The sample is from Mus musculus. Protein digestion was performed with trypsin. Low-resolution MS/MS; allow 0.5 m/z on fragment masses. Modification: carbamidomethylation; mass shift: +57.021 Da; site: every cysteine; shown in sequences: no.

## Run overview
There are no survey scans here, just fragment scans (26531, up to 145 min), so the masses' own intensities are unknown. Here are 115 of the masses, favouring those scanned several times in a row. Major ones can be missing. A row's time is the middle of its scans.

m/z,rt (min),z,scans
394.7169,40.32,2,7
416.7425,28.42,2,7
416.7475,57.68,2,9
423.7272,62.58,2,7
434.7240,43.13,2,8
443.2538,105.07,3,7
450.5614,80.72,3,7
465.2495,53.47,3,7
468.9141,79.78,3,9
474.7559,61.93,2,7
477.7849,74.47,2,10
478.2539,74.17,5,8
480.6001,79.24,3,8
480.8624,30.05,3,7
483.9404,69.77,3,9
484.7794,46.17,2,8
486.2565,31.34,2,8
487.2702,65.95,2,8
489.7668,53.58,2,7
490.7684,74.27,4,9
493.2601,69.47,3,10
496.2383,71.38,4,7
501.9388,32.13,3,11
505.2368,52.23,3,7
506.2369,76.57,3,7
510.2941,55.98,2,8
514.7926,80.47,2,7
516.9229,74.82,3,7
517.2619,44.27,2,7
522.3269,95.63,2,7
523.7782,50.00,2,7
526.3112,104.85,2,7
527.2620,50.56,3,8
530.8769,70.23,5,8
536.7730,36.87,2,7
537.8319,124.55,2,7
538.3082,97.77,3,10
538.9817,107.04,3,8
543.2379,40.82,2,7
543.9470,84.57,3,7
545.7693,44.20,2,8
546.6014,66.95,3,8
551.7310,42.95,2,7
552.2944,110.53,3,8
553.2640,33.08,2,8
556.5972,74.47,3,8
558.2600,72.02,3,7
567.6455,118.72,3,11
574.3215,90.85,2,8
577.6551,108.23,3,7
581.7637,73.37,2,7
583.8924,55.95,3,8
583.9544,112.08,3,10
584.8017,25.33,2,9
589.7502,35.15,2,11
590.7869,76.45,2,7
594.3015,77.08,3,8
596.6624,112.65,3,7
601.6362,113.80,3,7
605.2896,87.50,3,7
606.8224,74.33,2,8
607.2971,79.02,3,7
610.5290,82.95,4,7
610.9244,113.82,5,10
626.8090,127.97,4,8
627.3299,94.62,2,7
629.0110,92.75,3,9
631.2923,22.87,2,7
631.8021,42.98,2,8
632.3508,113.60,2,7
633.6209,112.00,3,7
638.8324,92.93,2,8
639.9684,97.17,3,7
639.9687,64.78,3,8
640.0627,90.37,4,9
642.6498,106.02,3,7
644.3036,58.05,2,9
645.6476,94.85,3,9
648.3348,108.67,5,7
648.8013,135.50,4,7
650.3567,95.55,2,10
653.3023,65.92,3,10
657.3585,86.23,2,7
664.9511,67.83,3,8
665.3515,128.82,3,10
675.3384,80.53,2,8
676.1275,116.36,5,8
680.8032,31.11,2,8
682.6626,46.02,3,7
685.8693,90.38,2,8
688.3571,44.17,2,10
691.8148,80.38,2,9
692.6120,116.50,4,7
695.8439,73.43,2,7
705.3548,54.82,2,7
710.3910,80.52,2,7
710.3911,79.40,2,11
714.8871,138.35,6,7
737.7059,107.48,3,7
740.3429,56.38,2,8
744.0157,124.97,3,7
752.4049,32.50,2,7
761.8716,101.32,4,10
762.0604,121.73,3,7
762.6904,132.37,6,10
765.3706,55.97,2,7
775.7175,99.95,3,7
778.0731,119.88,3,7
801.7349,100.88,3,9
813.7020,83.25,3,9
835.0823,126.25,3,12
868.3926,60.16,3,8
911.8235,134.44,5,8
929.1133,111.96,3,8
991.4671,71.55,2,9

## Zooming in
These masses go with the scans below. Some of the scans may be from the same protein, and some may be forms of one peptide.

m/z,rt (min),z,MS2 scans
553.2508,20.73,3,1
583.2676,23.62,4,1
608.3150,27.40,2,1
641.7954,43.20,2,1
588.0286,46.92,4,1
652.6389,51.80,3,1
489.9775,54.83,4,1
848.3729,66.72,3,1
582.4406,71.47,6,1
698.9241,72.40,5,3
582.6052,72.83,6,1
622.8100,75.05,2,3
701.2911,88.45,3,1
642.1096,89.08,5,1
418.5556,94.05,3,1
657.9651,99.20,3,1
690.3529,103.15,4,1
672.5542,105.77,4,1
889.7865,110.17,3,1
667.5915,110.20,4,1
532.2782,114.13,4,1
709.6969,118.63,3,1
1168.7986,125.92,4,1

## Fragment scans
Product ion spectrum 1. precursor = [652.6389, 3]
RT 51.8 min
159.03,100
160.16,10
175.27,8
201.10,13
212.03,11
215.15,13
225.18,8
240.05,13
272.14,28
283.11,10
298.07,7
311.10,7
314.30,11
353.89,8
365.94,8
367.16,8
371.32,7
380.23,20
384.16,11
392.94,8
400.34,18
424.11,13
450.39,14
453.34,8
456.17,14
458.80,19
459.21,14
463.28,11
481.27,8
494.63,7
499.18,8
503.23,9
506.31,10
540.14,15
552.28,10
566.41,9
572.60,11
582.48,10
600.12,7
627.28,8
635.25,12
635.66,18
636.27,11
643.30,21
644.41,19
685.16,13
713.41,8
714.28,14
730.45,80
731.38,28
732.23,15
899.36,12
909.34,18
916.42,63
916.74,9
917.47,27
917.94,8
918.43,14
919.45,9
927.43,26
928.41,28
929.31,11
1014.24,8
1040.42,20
Proposed peptides:
* EIHCSENGLWSNEKPR, 99%
Source protein: Complement factor H (Cfh, P06909)
Assigned peaks: 159.03 is Imm-W, 175.27 is y1, 215.15 is a2, 225.18 is b2-H2O, 272.14 is y2, 314.30 is b5 2+, 365.94 is y6 2+, 380.23 is b3, 400.34 is y3, 458.80 is y7 2+, 540.14 is b4, 627.28 is b5, 643.30 is y5, 713.41 is y6-NH3, 714.28 is b12 2+, 730.45 is y6, 731.38 is y6 isotope, 909.34 is b8-H2O, 916.42 is y7, 927.43 is b8, 1040.42 is b9

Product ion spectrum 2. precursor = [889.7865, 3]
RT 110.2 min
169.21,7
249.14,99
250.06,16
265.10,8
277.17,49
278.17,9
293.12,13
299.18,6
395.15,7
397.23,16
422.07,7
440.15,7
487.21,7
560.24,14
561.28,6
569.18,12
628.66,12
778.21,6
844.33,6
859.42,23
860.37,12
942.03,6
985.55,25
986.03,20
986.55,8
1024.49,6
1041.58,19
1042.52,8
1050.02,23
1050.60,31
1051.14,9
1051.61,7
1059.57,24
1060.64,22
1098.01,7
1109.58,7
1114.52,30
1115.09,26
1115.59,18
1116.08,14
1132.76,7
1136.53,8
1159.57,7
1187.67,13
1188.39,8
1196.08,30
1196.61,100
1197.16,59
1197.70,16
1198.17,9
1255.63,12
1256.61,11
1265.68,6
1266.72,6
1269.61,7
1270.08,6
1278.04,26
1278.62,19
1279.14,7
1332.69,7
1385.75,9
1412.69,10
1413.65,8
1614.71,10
Proposed peptides:
* LYYEESLRPNFPVSIGNKYSYK, 99%
Source protein: Complement factor H (Cfh, P06909)
Assigned peaks: 249.14 is a2, 277.17 is b2, 293.12 is y2-NH3, 397.23 is y3, 440.15 is b3, 560.24 is y4, 561.28 is y4 isotope, 569.18 is b4, 628.66 is y11 2+ or y16 3+, 859.42 is y7, 860.37 is y7 isotope, 942.03 is y16 2+, 985.55 is y17 2+, 1050.02 is y18 2+, 1059.57 is y9, 1114.52 is y19 2+, 1196.08 is y20 2+, 1255.63 is y11, 1256.61 is y11 isotope, 1265.68 is b10, 1266.72 is b10 isotope, 1278.04 is y21 2+, 1385.75 is y12-NH3, 1412.69 is b11, 1413.65 is b11 isotope

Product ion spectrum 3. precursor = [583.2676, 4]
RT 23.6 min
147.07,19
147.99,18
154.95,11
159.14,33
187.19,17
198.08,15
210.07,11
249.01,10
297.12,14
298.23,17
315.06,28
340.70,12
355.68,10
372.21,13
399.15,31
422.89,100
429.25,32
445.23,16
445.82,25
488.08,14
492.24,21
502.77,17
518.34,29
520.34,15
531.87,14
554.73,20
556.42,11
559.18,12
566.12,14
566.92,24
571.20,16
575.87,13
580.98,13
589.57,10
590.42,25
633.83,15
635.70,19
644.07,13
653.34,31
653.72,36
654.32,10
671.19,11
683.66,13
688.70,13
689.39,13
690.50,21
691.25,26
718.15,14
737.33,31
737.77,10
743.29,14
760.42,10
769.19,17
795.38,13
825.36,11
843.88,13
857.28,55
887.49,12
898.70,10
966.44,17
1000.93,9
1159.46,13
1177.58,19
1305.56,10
Proposed peptides:
* ADAGKDANNPAEN(deam)GDAKTDQAQK, 70%
* ADAGKDANNPAENGDAKTDQAQ(deam)K, 20%
* ADAGKDANNPAENGDAKTDQ(deam)AQK, 10%
Source protein: Non-histone chromosomal protein HMG-17 (Hmgn2, P09602)
Assigned peaks (best match): 147.07 is y1, 159.14 is a2, 187.19 is b2, 297.12 is b4-H2O, 315.06 is b4, 372.21 is b8 2+, 429.25 is b9 2+, 445.23 is y8 2+, 502.77 is y9 2+, 571.20 is y5-H2O, 635.70 is b13 2+, 653.72 is y12 2+, 688.70 is y13 2+, 690.50 is y6, 737.33 is y14 2+, 743.29 is b8, 857.28 is b9, 1305.56 is y12

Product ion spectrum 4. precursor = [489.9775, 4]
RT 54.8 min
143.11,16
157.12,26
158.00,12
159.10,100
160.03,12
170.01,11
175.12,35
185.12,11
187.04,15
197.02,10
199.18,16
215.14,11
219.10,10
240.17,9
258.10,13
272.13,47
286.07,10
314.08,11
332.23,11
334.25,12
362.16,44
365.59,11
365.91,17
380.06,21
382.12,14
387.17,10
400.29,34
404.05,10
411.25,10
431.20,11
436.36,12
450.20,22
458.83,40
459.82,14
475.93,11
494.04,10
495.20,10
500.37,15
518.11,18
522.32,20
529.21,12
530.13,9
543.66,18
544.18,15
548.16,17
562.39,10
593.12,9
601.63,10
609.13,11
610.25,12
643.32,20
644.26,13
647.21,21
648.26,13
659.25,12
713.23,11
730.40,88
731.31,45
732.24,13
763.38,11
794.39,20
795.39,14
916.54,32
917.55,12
Against scan 1, the neutral mass is about 0.99 Da heavier. Shared peaks include that scan's b5 2+, y1, y2, y3, y5, y6, y7 and y7 2+.
Proposed peptides:
* EIHCSEN(deam)GLWSNEKPR, 95%
Source protein: Complement factor H (Cfh, P06909)
Assigned peaks: 157.12 is y1-H2O, 159.10 is Imm-W, 175.12 is y1, 215.14 is a2, 272.13 is y2, 314.08 is b5 2+, 362.16 is b3-H2O, 400.29 is y3, 436.36 is b7 2+, 458.83 is y7 2+, 529.21 is y4, 643.32 is y5, 730.40 is y6, 731.31 is y6 isotope, 916.54 is y7, 917.55 is y7 isotope

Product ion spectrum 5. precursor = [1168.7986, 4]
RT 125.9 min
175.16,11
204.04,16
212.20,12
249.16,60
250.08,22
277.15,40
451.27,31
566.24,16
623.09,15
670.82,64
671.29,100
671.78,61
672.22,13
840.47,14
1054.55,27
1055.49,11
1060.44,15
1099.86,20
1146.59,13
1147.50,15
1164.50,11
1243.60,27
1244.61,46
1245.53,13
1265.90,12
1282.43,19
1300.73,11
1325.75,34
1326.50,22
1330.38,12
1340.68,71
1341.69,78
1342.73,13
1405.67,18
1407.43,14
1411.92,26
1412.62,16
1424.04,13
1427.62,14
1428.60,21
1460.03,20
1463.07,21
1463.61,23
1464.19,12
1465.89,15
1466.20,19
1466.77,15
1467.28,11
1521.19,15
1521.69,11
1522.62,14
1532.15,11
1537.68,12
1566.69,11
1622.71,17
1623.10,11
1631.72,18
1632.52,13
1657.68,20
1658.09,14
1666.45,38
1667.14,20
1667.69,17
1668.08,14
Proposed peptides:
* LYYEESLRPNFPVSIGNKYSYKCDN(deam)GFSPPSGYSWDYLR picked at isotope +2, 55%
* LYYEESLRPNFPVSIGN(deam)KYSYKCDNGFSPPSGYSWDYLR picked at isotope +2, 30%
Source protein: Complement factor H (Cfh, P06909)
Assigned peaks (best match): 175.16 is y1, 249.16 is a2, 277.15 is b2, 451.27 is y3, 566.24 is y4, 671.29 is y11 2+, 1054.55 is b8, 1055.49 is b8 isotope, 1146.59 is y9, 1243.60 is y10, 1282.43 is y21 2+, 1340.68 is y11, 1407.43 is b36 3+, 1412.62 is b11, 1427.62 is y12, 1463.07 is b24 2+, 1532.15 is y26 2+, 1622.71 is b27 2+, 1631.72 is y14

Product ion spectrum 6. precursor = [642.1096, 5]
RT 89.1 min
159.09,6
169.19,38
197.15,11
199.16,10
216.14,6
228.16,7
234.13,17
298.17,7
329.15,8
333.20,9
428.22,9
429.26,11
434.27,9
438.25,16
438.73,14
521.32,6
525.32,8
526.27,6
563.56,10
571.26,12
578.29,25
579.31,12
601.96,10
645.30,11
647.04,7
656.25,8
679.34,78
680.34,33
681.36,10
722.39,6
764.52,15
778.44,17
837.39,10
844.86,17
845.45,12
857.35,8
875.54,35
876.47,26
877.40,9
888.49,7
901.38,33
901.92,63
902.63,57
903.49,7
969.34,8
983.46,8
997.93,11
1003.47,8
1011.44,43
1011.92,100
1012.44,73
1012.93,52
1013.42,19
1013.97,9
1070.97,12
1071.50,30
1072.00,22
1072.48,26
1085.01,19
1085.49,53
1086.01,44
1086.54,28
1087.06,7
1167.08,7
Proposed peptides:
* IIHRSDDEIRYECNYGFYPVTGSTVSK, 99%
Source protein: Complement factor H (Cfh, P06909)
Assigned peaks: 199.16 is a2, 216.14 is y2-H2O, 234.13 is y2, 333.20 is y3, 434.27 is y4, 438.25 is y9 2+, 521.32 is y5, 563.56 is b13 3+, 578.29 is y6, 579.31 is y6 isotope, 679.34 is y7, 680.34 is y7 isotope, 722.39 is b6, 764.52 is b12 2+, 778.44 is y8, 837.39 is b7, 844.86 is b13 2+, 875.54 is y9, 901.38 is b14 2+, 1011.92 is b16 2+, 1085.49 is b17 2+

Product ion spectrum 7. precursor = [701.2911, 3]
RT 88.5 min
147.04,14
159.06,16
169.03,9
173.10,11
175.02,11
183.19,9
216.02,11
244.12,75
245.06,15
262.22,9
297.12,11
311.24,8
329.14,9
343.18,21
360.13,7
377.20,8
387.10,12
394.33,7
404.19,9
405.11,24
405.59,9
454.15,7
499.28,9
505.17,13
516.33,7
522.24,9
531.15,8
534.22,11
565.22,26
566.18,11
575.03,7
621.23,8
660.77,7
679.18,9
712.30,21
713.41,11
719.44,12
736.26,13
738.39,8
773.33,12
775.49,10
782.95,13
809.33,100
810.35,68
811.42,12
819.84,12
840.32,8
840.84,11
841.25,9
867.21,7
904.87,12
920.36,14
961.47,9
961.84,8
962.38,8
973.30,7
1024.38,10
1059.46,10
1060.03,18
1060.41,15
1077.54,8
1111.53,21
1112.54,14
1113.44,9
Proposed peptides:
* GDAVCTGSGWSSQPFCEEK, 99%
Source protein: Complement factor H (Cfh, P06909)
Assigned peaks: 147.04 is y1, 159.06 is Imm-W, 173.10 is b2, 216.02 is a3, 244.12 is b3, 343.18 is b4, 394.33 is b9-H2O 2+, 405.11 is y3, 565.22 is y4, 566.18 is y4 isotope, 712.30 is y5, 713.41 is y5 isotope, 809.33 is y6, 810.35 is y6 isotope, 840.32 is b16-H2O 2+, 904.87 is b17-H2O 2+, 920.36 is y7-NH3, 973.30 is b10-H2O, 1024.38 is y8, 1060.41 is b11-H2O, 1111.53 is y9, 1112.54 is y9 isotope

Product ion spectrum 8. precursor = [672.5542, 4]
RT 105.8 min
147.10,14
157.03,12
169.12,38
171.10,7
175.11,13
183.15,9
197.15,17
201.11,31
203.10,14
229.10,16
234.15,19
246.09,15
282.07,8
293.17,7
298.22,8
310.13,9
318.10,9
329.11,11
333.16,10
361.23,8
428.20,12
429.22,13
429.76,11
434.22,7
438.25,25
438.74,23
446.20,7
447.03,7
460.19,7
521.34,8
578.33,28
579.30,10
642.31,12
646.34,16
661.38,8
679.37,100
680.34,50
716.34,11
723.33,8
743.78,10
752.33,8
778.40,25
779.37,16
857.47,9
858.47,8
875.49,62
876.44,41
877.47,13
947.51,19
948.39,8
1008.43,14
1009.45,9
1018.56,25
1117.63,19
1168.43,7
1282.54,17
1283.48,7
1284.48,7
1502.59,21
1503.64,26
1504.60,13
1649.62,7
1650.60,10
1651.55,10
Relative to scan 6, this peptide measures about 519.32 Da lighter. The peaks in common include scan 6's y3, y4, y5, y6, y7, y8, y9 and y9 2+. Moved by the same mass: that scan's b6 to 203.10 (b2 here), b7 to 318.10 (b3 here).
Proposed peptides:
* SDDEIRYECNYGFYPVTGSTVSK, 99%
Source protein: Complement factor H (Cfh, P06909)
Assigned peaks: 147.10 is y1, 175.11 is a2, 203.10 is b2, 234.15 is y2, 318.10 is b3, 333.16 is y3, 434.22 is y4, 438.25 is y9 2+, 447.03 is b4, 521.34 is y5, 578.33 is y6, 579.30 is y6 isotope, 661.38 is y7-H2O, 679.37 is y7, 680.34 is y7 isotope, 716.34 is b6, 723.33 is b11 2+, 778.40 is y8, 779.37 is y8 isotope, 857.47 is y9-H2O, 875.49 is y9, 876.44 is y9 isotope, 1008.43 is b8, 1009.45 is b8 isotope, 1168.43 is b9, 1282.54 is b10, 1283.48 is b10 isotope, 1502.59 is b12, 1649.62 is b13

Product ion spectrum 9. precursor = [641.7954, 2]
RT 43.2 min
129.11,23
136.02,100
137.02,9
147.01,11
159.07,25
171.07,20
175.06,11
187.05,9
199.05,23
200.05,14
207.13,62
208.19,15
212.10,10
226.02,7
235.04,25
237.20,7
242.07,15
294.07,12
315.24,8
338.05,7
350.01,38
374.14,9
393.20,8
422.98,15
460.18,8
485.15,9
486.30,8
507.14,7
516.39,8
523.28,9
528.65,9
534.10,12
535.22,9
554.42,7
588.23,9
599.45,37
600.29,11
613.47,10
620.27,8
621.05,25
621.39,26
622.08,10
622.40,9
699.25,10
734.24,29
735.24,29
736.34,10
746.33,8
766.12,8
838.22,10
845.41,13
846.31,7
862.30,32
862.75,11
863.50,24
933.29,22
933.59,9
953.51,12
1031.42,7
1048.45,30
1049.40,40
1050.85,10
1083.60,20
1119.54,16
Proposed peptides:
* YADAQLSCQAR, 99%
Source protein: Collectin-11 (Colec11, Q3SXB8)
Assigned peaks: 175.06 is y1, 207.13 is a2, 235.04 is b2, 350.01 is b3, 374.14 is y3, 393.20 is a4, 534.10 is y4, 621.39 is y5, 734.24 is y6, 862.30 is y7, 933.29 is y8, 1031.42 is y9-NH3, 1048.45 is y9, 1119.54 is y10

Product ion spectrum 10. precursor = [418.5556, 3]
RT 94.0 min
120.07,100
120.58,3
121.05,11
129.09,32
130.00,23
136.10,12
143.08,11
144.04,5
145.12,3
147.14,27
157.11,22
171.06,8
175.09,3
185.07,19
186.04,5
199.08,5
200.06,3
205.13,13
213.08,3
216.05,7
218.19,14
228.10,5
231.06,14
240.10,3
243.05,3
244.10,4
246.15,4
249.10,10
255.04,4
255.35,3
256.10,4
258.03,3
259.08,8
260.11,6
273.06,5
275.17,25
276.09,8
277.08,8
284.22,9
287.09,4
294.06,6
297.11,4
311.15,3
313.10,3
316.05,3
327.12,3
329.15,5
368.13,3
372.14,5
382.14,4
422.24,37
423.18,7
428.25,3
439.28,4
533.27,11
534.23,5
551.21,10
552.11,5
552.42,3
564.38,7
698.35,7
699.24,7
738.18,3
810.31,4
Proposed peptides:
* LAVGSQFEFGAK, 99%
Source protein: Complement factor H (Cfh, P06909)
Assigned peaks: 120.07 is Imm-F, 129.09 is y1-H2O, 147.14 is y1, 157.11 is a2, 185.07 is b2, 218.19 is y2, 275.17 is y3, 284.22 is b3, 422.24 is y4, 423.18 is y4 isotope, 428.25 is b5, 533.27 is y5-H2O, 551.21 is y5, 698.35 is y6

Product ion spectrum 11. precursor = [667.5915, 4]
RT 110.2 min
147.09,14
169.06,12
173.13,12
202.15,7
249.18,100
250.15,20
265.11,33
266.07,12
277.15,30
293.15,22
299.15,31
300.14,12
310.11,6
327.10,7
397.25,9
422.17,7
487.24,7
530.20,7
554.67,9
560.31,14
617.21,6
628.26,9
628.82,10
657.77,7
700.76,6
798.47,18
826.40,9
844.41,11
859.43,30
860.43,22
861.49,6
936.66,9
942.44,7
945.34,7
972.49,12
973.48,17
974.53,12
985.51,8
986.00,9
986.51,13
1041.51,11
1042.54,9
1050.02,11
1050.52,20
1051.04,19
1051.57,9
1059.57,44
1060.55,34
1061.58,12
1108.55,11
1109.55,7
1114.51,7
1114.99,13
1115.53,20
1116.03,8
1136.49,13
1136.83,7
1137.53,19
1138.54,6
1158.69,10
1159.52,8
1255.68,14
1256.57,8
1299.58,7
Same neutral mass as scan 2, in a different charge state and at about the same time. Shared peaks include that scan's y3, y4, y7, y9, y11, y17 2+, y18 2+ and y19 2+.
Proposed peptides:
* LYYEESLRPNFPVSIGNKYSYK, 99%
Source protein: Complement factor H (Cfh, P06909)
Assigned peaks: 147.09 is y1, 249.18 is a2, 277.15 is b2, 293.15 is y2-NH3, 310.11 is y2, 397.25 is y3, 422.17 is b3-H2O, 487.24 is y8 2+, 530.20 is y9 2+, 560.31 is y4, 628.82 is y11 2+, 859.43 is y7, 972.49 is y8, 986.00 is y17 2+, 1050.52 is y18 2+, 1059.57 is y9, 1060.55 is y9 isotope, 1114.99 is y19 2+, 1136.49 is b19 2+, 1158.69 is y10, 1159.52 is y10 isotope, 1255.68 is y11, 1256.57 is y11 isotope

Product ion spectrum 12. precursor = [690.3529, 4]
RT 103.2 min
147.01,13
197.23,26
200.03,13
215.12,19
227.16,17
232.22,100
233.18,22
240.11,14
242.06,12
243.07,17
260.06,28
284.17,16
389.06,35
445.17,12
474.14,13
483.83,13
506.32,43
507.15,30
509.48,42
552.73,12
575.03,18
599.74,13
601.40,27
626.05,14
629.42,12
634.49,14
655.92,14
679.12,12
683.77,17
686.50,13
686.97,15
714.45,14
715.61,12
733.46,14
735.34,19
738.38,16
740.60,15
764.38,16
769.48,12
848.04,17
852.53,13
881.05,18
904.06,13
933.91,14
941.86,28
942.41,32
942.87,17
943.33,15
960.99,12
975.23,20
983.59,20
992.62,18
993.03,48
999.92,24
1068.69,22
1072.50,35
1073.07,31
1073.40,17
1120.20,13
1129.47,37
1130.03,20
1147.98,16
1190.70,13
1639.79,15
Proposed peptides:
* CVEILCTPPRVENGDGIN(deam)VKPVYK, 50%
* CVEILCTPPRVEN(deam)GDGINVKPVYK, 40%
Source protein: Complement factor H (Cfh, P06909)
Assigned peaks (best match): 147.01 is y1, 232.22 is a2, 242.06 is b2-H2O, 260.06 is b2, 389.06 is b3, 474.14 is a4, 506.32 is y4, 634.49 is y5, 733.46 is y6, 942.41 is y17 2+, 983.59 is y18-H2O 2+, 992.62 is y18 2+, 1072.50 is y19 2+, 1120.20 is y20-H2O 2+, 1129.47 is y20 2+, 1190.70 is y11

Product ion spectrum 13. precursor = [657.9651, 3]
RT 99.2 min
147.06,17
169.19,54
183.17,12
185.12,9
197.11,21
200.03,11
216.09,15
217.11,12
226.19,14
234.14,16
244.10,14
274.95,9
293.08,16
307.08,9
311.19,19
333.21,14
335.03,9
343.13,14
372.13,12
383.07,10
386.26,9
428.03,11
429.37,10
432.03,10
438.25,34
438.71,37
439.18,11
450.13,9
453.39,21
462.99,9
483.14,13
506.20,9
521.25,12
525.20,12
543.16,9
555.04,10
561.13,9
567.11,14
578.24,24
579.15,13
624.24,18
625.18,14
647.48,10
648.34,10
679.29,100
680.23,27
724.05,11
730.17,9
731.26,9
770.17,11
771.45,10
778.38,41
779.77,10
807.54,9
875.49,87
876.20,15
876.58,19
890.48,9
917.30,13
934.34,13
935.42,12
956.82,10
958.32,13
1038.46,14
Relative to scan 8, the neutral mass is about 715.31 Da lighter. Recurring here: that scan's y2, y3, y5, y6, y7, y8, y9 and y9 2+. Shifted by that mass: scan 8's b8 to 293.08 (b2 here), b10 to 567.11 (b4 here), b13 to 934.34 (b7 here).
Proposed peptides:
* YECNYGFYPVTGSTVSK, 99%
Source protein: Complement factor H (Cfh, P06909)
Assigned peaks: 147.06 is y1, 216.09 is y2-H2O, 234.14 is y2, 293.08 is b2, 333.21 is y3, 438.71 is y9 2+, 521.25 is y5, 567.11 is b4, 578.24 is y6, 647.48 is b10 2+, 679.29 is y7, 680.23 is y7 isotope, 730.17 is b5, 770.17 is b6-NH3 or b13 2+, 778.38 is y8, 875.49 is y9, 917.30 is b7-NH3, 934.34 is b7, 1038.46 is y10

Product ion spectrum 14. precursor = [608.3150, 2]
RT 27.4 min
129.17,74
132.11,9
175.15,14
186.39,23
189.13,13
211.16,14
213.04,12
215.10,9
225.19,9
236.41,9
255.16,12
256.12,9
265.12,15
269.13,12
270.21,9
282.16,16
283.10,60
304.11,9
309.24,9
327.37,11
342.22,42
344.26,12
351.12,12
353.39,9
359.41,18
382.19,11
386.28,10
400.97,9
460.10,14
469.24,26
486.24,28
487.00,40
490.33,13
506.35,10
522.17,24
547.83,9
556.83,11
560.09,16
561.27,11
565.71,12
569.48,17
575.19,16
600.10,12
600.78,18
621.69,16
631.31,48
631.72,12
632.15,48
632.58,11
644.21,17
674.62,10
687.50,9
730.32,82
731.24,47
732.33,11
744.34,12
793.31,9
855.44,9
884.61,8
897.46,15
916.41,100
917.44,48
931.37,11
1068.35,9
Proposed peptides:
* NGKWVASNPSR, 99%
Source protein: Complement factor H (Cfh, P06909)
Assigned peaks: 175.15 is y1, 282.16 is b3-H2O, 283.10 is b3-NH3, 469.24 is b4-NH3, 486.24 is b4, 631.31 is y6, 730.32 is y7, 731.24 is y7 isotope, 916.41 is y8, 917.44 is y8 isotope

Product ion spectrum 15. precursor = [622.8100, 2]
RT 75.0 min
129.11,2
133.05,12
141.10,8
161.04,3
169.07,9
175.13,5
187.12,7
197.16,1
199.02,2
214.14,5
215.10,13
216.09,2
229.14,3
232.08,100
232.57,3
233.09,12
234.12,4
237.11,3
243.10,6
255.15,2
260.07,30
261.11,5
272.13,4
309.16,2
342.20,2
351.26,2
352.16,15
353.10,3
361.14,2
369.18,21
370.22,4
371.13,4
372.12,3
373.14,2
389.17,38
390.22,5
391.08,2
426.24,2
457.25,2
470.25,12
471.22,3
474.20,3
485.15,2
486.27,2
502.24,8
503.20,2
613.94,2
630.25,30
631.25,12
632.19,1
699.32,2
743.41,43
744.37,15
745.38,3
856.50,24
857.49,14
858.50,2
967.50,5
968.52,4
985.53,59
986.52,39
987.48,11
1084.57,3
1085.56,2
Proposed peptides:
* CVEILCTPPR, 99%
Source protein: Complement factor H (Cfh, P06909)
Assigned peaks: 133.05 is a1, 175.13 is y1, 232.08 is a2, 243.10 is b2-NH3, 260.07 is b2, 272.13 is y2, 351.26 is y3-H2O, 352.16 is y3-NH3, 353.10 is y3-NH3 isotope, 361.14 is a3, 369.18 is y3, 370.22 is y3 isotope, 389.17 is b3, 390.22 is b3 isotope, 470.25 is y4, 471.22 is y4 isotope, 474.20 is a4, 502.24 is b4, 503.20 is b4 isotope, 630.25 is y5, 631.25 is y5 isotope, 743.41 is y6, 744.37 is y6 isotope, 856.50 is y7, 857.49 is y7 isotope, 967.50 is y8-H2O, 985.53 is y8, 986.52 is y8 isotope, 1084.57 is y9, 1085.56 is y9 isotope

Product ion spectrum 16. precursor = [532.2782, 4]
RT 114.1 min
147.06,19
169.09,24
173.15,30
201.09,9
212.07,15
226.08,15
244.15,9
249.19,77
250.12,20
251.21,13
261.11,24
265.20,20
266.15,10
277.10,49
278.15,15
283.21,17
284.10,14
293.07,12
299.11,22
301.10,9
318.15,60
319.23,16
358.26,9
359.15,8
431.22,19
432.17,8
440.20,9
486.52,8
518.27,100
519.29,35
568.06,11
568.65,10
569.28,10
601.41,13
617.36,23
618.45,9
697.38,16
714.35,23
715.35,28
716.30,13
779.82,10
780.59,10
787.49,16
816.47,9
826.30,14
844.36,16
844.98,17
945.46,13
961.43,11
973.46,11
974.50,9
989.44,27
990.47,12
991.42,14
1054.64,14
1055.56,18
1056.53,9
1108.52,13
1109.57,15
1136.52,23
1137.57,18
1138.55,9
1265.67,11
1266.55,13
Relative to scan 11, this peptide measures about 541.25 Da lighter. Recurring here: that scan's b2 and y1. Moved by the same mass: scan 11's y7 to 318.15 (y3 here), y8 to 431.22 (y4 here), y9 to 518.27 (y5 here), y10 to 617.36 (y6 here), y11 to 714.35 (y7 here).
Proposed peptides:
* LYYEESLRPNFPVSIGNK, 99%
Source protein: Complement factor H (Cfh, P06909)
Assigned peaks: 147.06 is y1, 249.19 is a2, 261.11 is y2, 277.10 is b2, 301.10 is y3-NH3, 318.15 is y3, 431.22 is y4, 440.20 is b3, 518.27 is y5, 519.29 is y5 isotope, 617.36 is y6, 618.45 is y6 isotope, 697.38 is y7-NH3, 714.35 is y7, 715.35 is y13 2+, 844.36 is y15 2+ or y8-NH3, 1055.56 is y10-NH3, 1056.53 is y10-NH3 isotope, 1265.67 is b10

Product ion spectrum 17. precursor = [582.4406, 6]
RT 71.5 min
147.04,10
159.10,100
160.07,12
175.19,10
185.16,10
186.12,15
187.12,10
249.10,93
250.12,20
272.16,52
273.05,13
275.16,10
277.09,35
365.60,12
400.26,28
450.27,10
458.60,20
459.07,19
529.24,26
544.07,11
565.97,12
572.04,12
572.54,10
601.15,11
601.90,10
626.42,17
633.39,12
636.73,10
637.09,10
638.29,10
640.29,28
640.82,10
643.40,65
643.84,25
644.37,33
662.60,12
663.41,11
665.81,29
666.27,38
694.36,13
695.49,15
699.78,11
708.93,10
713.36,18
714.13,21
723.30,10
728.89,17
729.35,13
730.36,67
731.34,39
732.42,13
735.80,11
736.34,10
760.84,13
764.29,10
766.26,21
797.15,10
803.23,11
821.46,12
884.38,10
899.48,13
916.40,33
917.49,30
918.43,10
Compared with scan 1, this peptide measures about 1533.71 Da heavier. Shared peaks include that scan's y1, y2, y3, y5, y6 and y7.
Proposed peptides:
* FECNSGFKIEGHKEIHCSENGLWSNEKPR, 99%
Source protein: Complement factor H (Cfh, P06909)
Assigned peaks: 159.10 is Imm-W, 175.19 is y1, 249.10 is a2, 272.16 is y2, 277.09 is b2, 400.26 is y3, 529.24 is y4, 638.29 is b5, 643.40 is y5, 713.36 is y6-NH3, 730.36 is y6, 731.34 is y6 isotope, 916.40 is y7

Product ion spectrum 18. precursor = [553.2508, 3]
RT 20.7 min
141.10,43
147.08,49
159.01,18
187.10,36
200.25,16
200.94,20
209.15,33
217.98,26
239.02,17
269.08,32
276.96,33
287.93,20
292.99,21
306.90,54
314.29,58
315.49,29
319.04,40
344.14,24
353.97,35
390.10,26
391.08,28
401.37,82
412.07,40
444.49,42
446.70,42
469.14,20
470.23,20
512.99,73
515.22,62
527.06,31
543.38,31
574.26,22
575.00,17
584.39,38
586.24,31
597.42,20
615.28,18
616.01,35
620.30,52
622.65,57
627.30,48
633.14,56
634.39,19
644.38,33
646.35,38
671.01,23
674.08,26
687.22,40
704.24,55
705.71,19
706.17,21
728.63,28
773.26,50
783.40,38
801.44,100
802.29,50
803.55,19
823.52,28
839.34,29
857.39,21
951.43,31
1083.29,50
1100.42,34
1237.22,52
Proposed peptides:
* ADAGKDANNPAENGDAK, 99%
Source protein: Non-histone chromosomal protein HMG-17 (Hmgn2, P09602)
Assigned peaks: 147.08 is y1, 159.01 is a2, 187.10 is b2, 200.94 is y2-NH3, 217.98 is y2, 390.10 is y4, 401.37 is y8 2+, 469.14 is b10-NH3 2+ or b10-H2O 2+, 515.22 is y10 2+, 615.28 is y6-H2O, 633.14 is y6, 704.24 is y7, 801.44 is y8, 802.29 is y8 isotope, 839.34 is b9-H2O, 857.39 is b9, 1100.42 is y11

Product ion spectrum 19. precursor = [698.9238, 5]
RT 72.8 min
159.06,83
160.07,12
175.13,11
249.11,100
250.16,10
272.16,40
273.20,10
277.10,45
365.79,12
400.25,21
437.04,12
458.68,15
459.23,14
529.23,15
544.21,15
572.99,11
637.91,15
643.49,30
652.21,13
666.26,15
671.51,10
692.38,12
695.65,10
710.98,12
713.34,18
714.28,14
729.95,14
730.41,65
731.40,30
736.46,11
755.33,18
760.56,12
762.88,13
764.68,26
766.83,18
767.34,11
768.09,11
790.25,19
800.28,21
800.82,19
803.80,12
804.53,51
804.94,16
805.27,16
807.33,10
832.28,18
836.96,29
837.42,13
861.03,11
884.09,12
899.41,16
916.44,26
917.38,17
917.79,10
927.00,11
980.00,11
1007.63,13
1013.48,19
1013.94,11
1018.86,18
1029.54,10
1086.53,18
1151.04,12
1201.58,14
Against scan 17, this peptide measures about 0.98 Da heavier. Shared peaks include scan 17's b2, y1, y2, y3, y4, y5, y6 and y7.
Proposed peptides:
* FECNSGFKIEGHKEIHCSEN(deam)GLWSNEKPR, 95%
Source protein: Complement factor H (Cfh, P06909)
Assigned peaks: 159.06 is Imm-W, 175.13 is y1, 249.11 is a2, 272.16 is y2, 277.10 is b2, 365.79 is y6 2+, 400.25 is y3, 437.04 is b3, 458.68 is y7 2+, 529.23 is y4, 643.49 is y5, 713.34 is y6-NH3, 730.41 is y6, 731.40 is y6 isotope, 832.28 is b14 2+, 884.09 is y22 3+, 899.41 is y7-NH3, 916.44 is y7, 917.38 is y7 isotope, 1029.54 is y8, 1086.53 is y9, 1201.58 is y10

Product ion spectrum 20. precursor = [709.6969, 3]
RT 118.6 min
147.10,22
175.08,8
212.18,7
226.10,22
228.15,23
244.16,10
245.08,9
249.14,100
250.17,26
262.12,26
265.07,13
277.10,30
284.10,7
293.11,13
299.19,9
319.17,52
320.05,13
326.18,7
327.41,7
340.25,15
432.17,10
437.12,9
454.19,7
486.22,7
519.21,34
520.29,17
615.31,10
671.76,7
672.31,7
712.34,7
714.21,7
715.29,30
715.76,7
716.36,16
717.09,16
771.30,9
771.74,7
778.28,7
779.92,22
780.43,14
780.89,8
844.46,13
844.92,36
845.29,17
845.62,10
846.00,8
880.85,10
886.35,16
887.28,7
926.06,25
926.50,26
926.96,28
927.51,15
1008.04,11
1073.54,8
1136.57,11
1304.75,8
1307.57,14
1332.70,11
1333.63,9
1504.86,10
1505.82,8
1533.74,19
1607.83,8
Compared with scan 16, the neutral mass is about 0.99 Da heavier. Recurring here: that scan's b2, y1 and y13 2+.
Proposed peptides:
* LYYEESLRPNFPVSIGN(deam)K, 99%
Source protein: Complement factor H (Cfh, P06909)
Assigned peaks: 147.10 is y1, 244.16 is y2-H2O, 249.14 is a2, 262.12 is y2, 277.10 is b2, 319.17 is y3, 432.17 is y4, 519.21 is y5, 615.31 is y11 2+, 671.76 is y12 2+, 715.76 is y13 2+, 779.92 is y14 2+, 844.92 is y15 2+, 926.06 is y16 2+, 1073.54 is y10

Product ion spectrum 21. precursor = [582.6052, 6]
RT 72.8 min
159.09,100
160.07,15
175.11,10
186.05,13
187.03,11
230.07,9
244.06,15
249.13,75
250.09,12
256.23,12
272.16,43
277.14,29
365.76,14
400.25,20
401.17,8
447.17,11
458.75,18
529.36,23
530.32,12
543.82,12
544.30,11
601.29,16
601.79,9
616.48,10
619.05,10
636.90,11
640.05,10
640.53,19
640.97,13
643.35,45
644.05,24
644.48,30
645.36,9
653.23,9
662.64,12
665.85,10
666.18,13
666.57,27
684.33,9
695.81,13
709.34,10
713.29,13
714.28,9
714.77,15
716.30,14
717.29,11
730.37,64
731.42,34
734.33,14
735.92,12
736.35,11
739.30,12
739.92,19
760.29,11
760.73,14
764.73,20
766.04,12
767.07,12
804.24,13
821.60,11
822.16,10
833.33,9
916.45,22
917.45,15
The same neutral mass as scan 19, at another charge and at about the same time. Recurring here: scan 19's b2, y1, y2, y3, y4, y5, y6 and y7.
Proposed peptides:
* FECNSGFKIEGHKEIHCSEN(deam)GLWSNEKPR, 80%
* FECNSGFKIEGHKEIHCSENGLWSN(deam)EKPR, 10%
Source protein: Complement factor H (Cfh, P06909)
Assigned peaks (best match): 159.09 is Imm-W, 175.11 is y1, 249.13 is a2, 272.16 is y2, 277.14 is b2, 400.25 is y3, 529.36 is y4, 643.35 is y5, 730.37 is y6, 731.42 is y6 isotope, 916.45 is y7, 917.45 is y7 isotope

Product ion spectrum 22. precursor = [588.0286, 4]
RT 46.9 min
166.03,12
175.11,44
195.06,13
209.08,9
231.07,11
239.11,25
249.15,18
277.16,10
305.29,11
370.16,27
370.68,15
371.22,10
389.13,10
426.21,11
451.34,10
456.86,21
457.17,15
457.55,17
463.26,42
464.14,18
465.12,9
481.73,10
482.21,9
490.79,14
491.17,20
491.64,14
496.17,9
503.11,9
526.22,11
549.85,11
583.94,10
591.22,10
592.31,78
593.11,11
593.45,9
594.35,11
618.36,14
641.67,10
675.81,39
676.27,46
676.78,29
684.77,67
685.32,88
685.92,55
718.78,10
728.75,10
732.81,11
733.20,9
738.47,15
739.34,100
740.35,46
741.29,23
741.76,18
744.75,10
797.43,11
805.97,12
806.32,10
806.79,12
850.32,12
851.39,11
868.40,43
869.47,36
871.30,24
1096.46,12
Proposed peptides:
* HTEKIYAHSGEDIEFECKR, 99%
Source protein: a variant or close relative of Complement factor H (Cfh, P06909)
Assigned peaks: 175.11 is y1, 239.11 is b2, 305.29 is b5 2+, 457.17 is b12 3+ or y11 3+, 463.26 is y3, 464.14 is y3 isotope, 490.79 is b8 2+, 496.17 is b4, 592.31 is y4, 593.11 is y4 isotope, 675.81 is b12-H2O 2+, 684.77 is b12 2+, 739.34 is y5, 740.35 is y5 isotope, 805.97 is b14 2+, 868.40 is y6, 1096.46 is y8

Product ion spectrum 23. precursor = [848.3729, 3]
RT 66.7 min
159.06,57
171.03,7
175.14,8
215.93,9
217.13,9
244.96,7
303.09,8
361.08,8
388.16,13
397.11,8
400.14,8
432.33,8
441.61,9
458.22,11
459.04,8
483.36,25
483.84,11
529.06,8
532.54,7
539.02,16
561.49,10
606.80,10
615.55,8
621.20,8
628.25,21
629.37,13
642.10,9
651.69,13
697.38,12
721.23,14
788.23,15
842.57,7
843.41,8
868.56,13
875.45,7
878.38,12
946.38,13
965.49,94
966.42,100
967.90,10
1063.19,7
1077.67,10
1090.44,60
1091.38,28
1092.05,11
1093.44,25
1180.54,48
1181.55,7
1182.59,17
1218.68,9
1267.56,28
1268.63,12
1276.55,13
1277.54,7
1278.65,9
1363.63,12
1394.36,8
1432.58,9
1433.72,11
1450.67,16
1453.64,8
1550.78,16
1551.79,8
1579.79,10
Proposed peptides:
* ERGDAVCTGSGWSSQPFCEEKR, 98%
Source protein: Complement factor H (Cfh, P06909)
Assigned peaks: 159.06 is Imm-W, 175.14 is y1, 303.09 is y2, 361.08 is y5 2+, 432.33 is y3, 458.22 is b4, 483.36 is y7 2+, 628.25 is b6, 721.23 is y5, 788.23 is b7, 842.57 is prec-H2O 3+, 878.38 is y15 2+, 946.38 is b9, 965.49 is y7, 1090.44 is b11, 1091.38 is b11 isotope, 1092.05 is y19-H2O 2+, 1093.44 is y8, 1180.54 is y9, 1181.55 is y9 isotope, 1267.56 is y10, 1268.63 is y10 isotope, 1276.55 is b12, 1277.54 is b12 isotope, 1363.63 is b13, 1432.58 is b14-H2O, 1450.67 is b14, 1453.64 is y11

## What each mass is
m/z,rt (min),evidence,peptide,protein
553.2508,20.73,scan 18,ADAGKDANNPAENGDAK,Hmgn2
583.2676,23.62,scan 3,ADAGKDANNPAEN(deam)GDAKTDQAQK (site uncertain),Hmgn2
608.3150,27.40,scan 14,NGKWVASNPSR,Cfh
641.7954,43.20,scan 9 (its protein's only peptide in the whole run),YADAQLSCQAR,Colec11 (rests on one peptide)
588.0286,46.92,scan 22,HTEKIYAHSGEDIEFECKR,a variant or close relative of Cfh
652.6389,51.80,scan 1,EIHCSENGLWSNEKPR,Cfh
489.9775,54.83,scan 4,EIHCSEN(deam)GLWSNEKPR,Cfh
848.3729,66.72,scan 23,ERGDAVCTGSGWSSQPFCEEKR,Cfh
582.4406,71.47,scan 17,FECNSGFKIEGHKEIHCSENGLWSNEKPR,Cfh
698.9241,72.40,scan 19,FECNSGFKIEGHKEIHCSEN(deam)GLWSNEKPR,Cfh
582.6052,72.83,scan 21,FECNSGFKIEGHKEIHCSEN(deam)GLWSNEKPR (site uncertain),Cfh
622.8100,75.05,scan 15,CVEILCTPPR,Cfh
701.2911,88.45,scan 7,GDAVCTGSGWSSQPFCEEK,Cfh
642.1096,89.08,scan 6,IIHRSDDEIRYECNYGFYPVTGSTVSK,Cfh
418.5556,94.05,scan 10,LAVGSQFEFGAK,Cfh
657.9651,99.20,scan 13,YECNYGFYPVTGSTVSK,Cfh
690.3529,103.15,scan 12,CVEILCTPPRVENGDGIN(deam)VKPVYK (site uncertain),Cfh
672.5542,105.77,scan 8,SDDEIRYECNYGFYPVTGSTVSK,Cfh
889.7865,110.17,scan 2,LYYEESLRPNFPVSIGNKYSYK,Cfh
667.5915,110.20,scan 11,LYYEESLRPNFPVSIGNKYSYK,Cfh
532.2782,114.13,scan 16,LYYEESLRPNFPVSIGNK,Cfh
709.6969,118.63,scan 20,LYYEESLRPNFPVSIGN(deam)K,Cfh
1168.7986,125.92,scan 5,LYYEESLRPNFPVSIGNKYSYKCDN(deam)GFSPPSGYSWDYLR picked at isotope +2 (uncertain),Cfh

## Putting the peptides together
- Scans 1, 2, 4, 5, 6, 7, 8, 10, 11, 12, 13, 14, 15, 16, 17, 19, 20, 21, 22 and 23: 15 peptides of Complement factor H (Cfh, P06909) or of its close relatives.
- Scans 3 and 18: 2 peptides of Non-histone chromosomal protein HMG-17 (Hmgn2, P09602). These scans cover residues 60-82 of its 90 residues.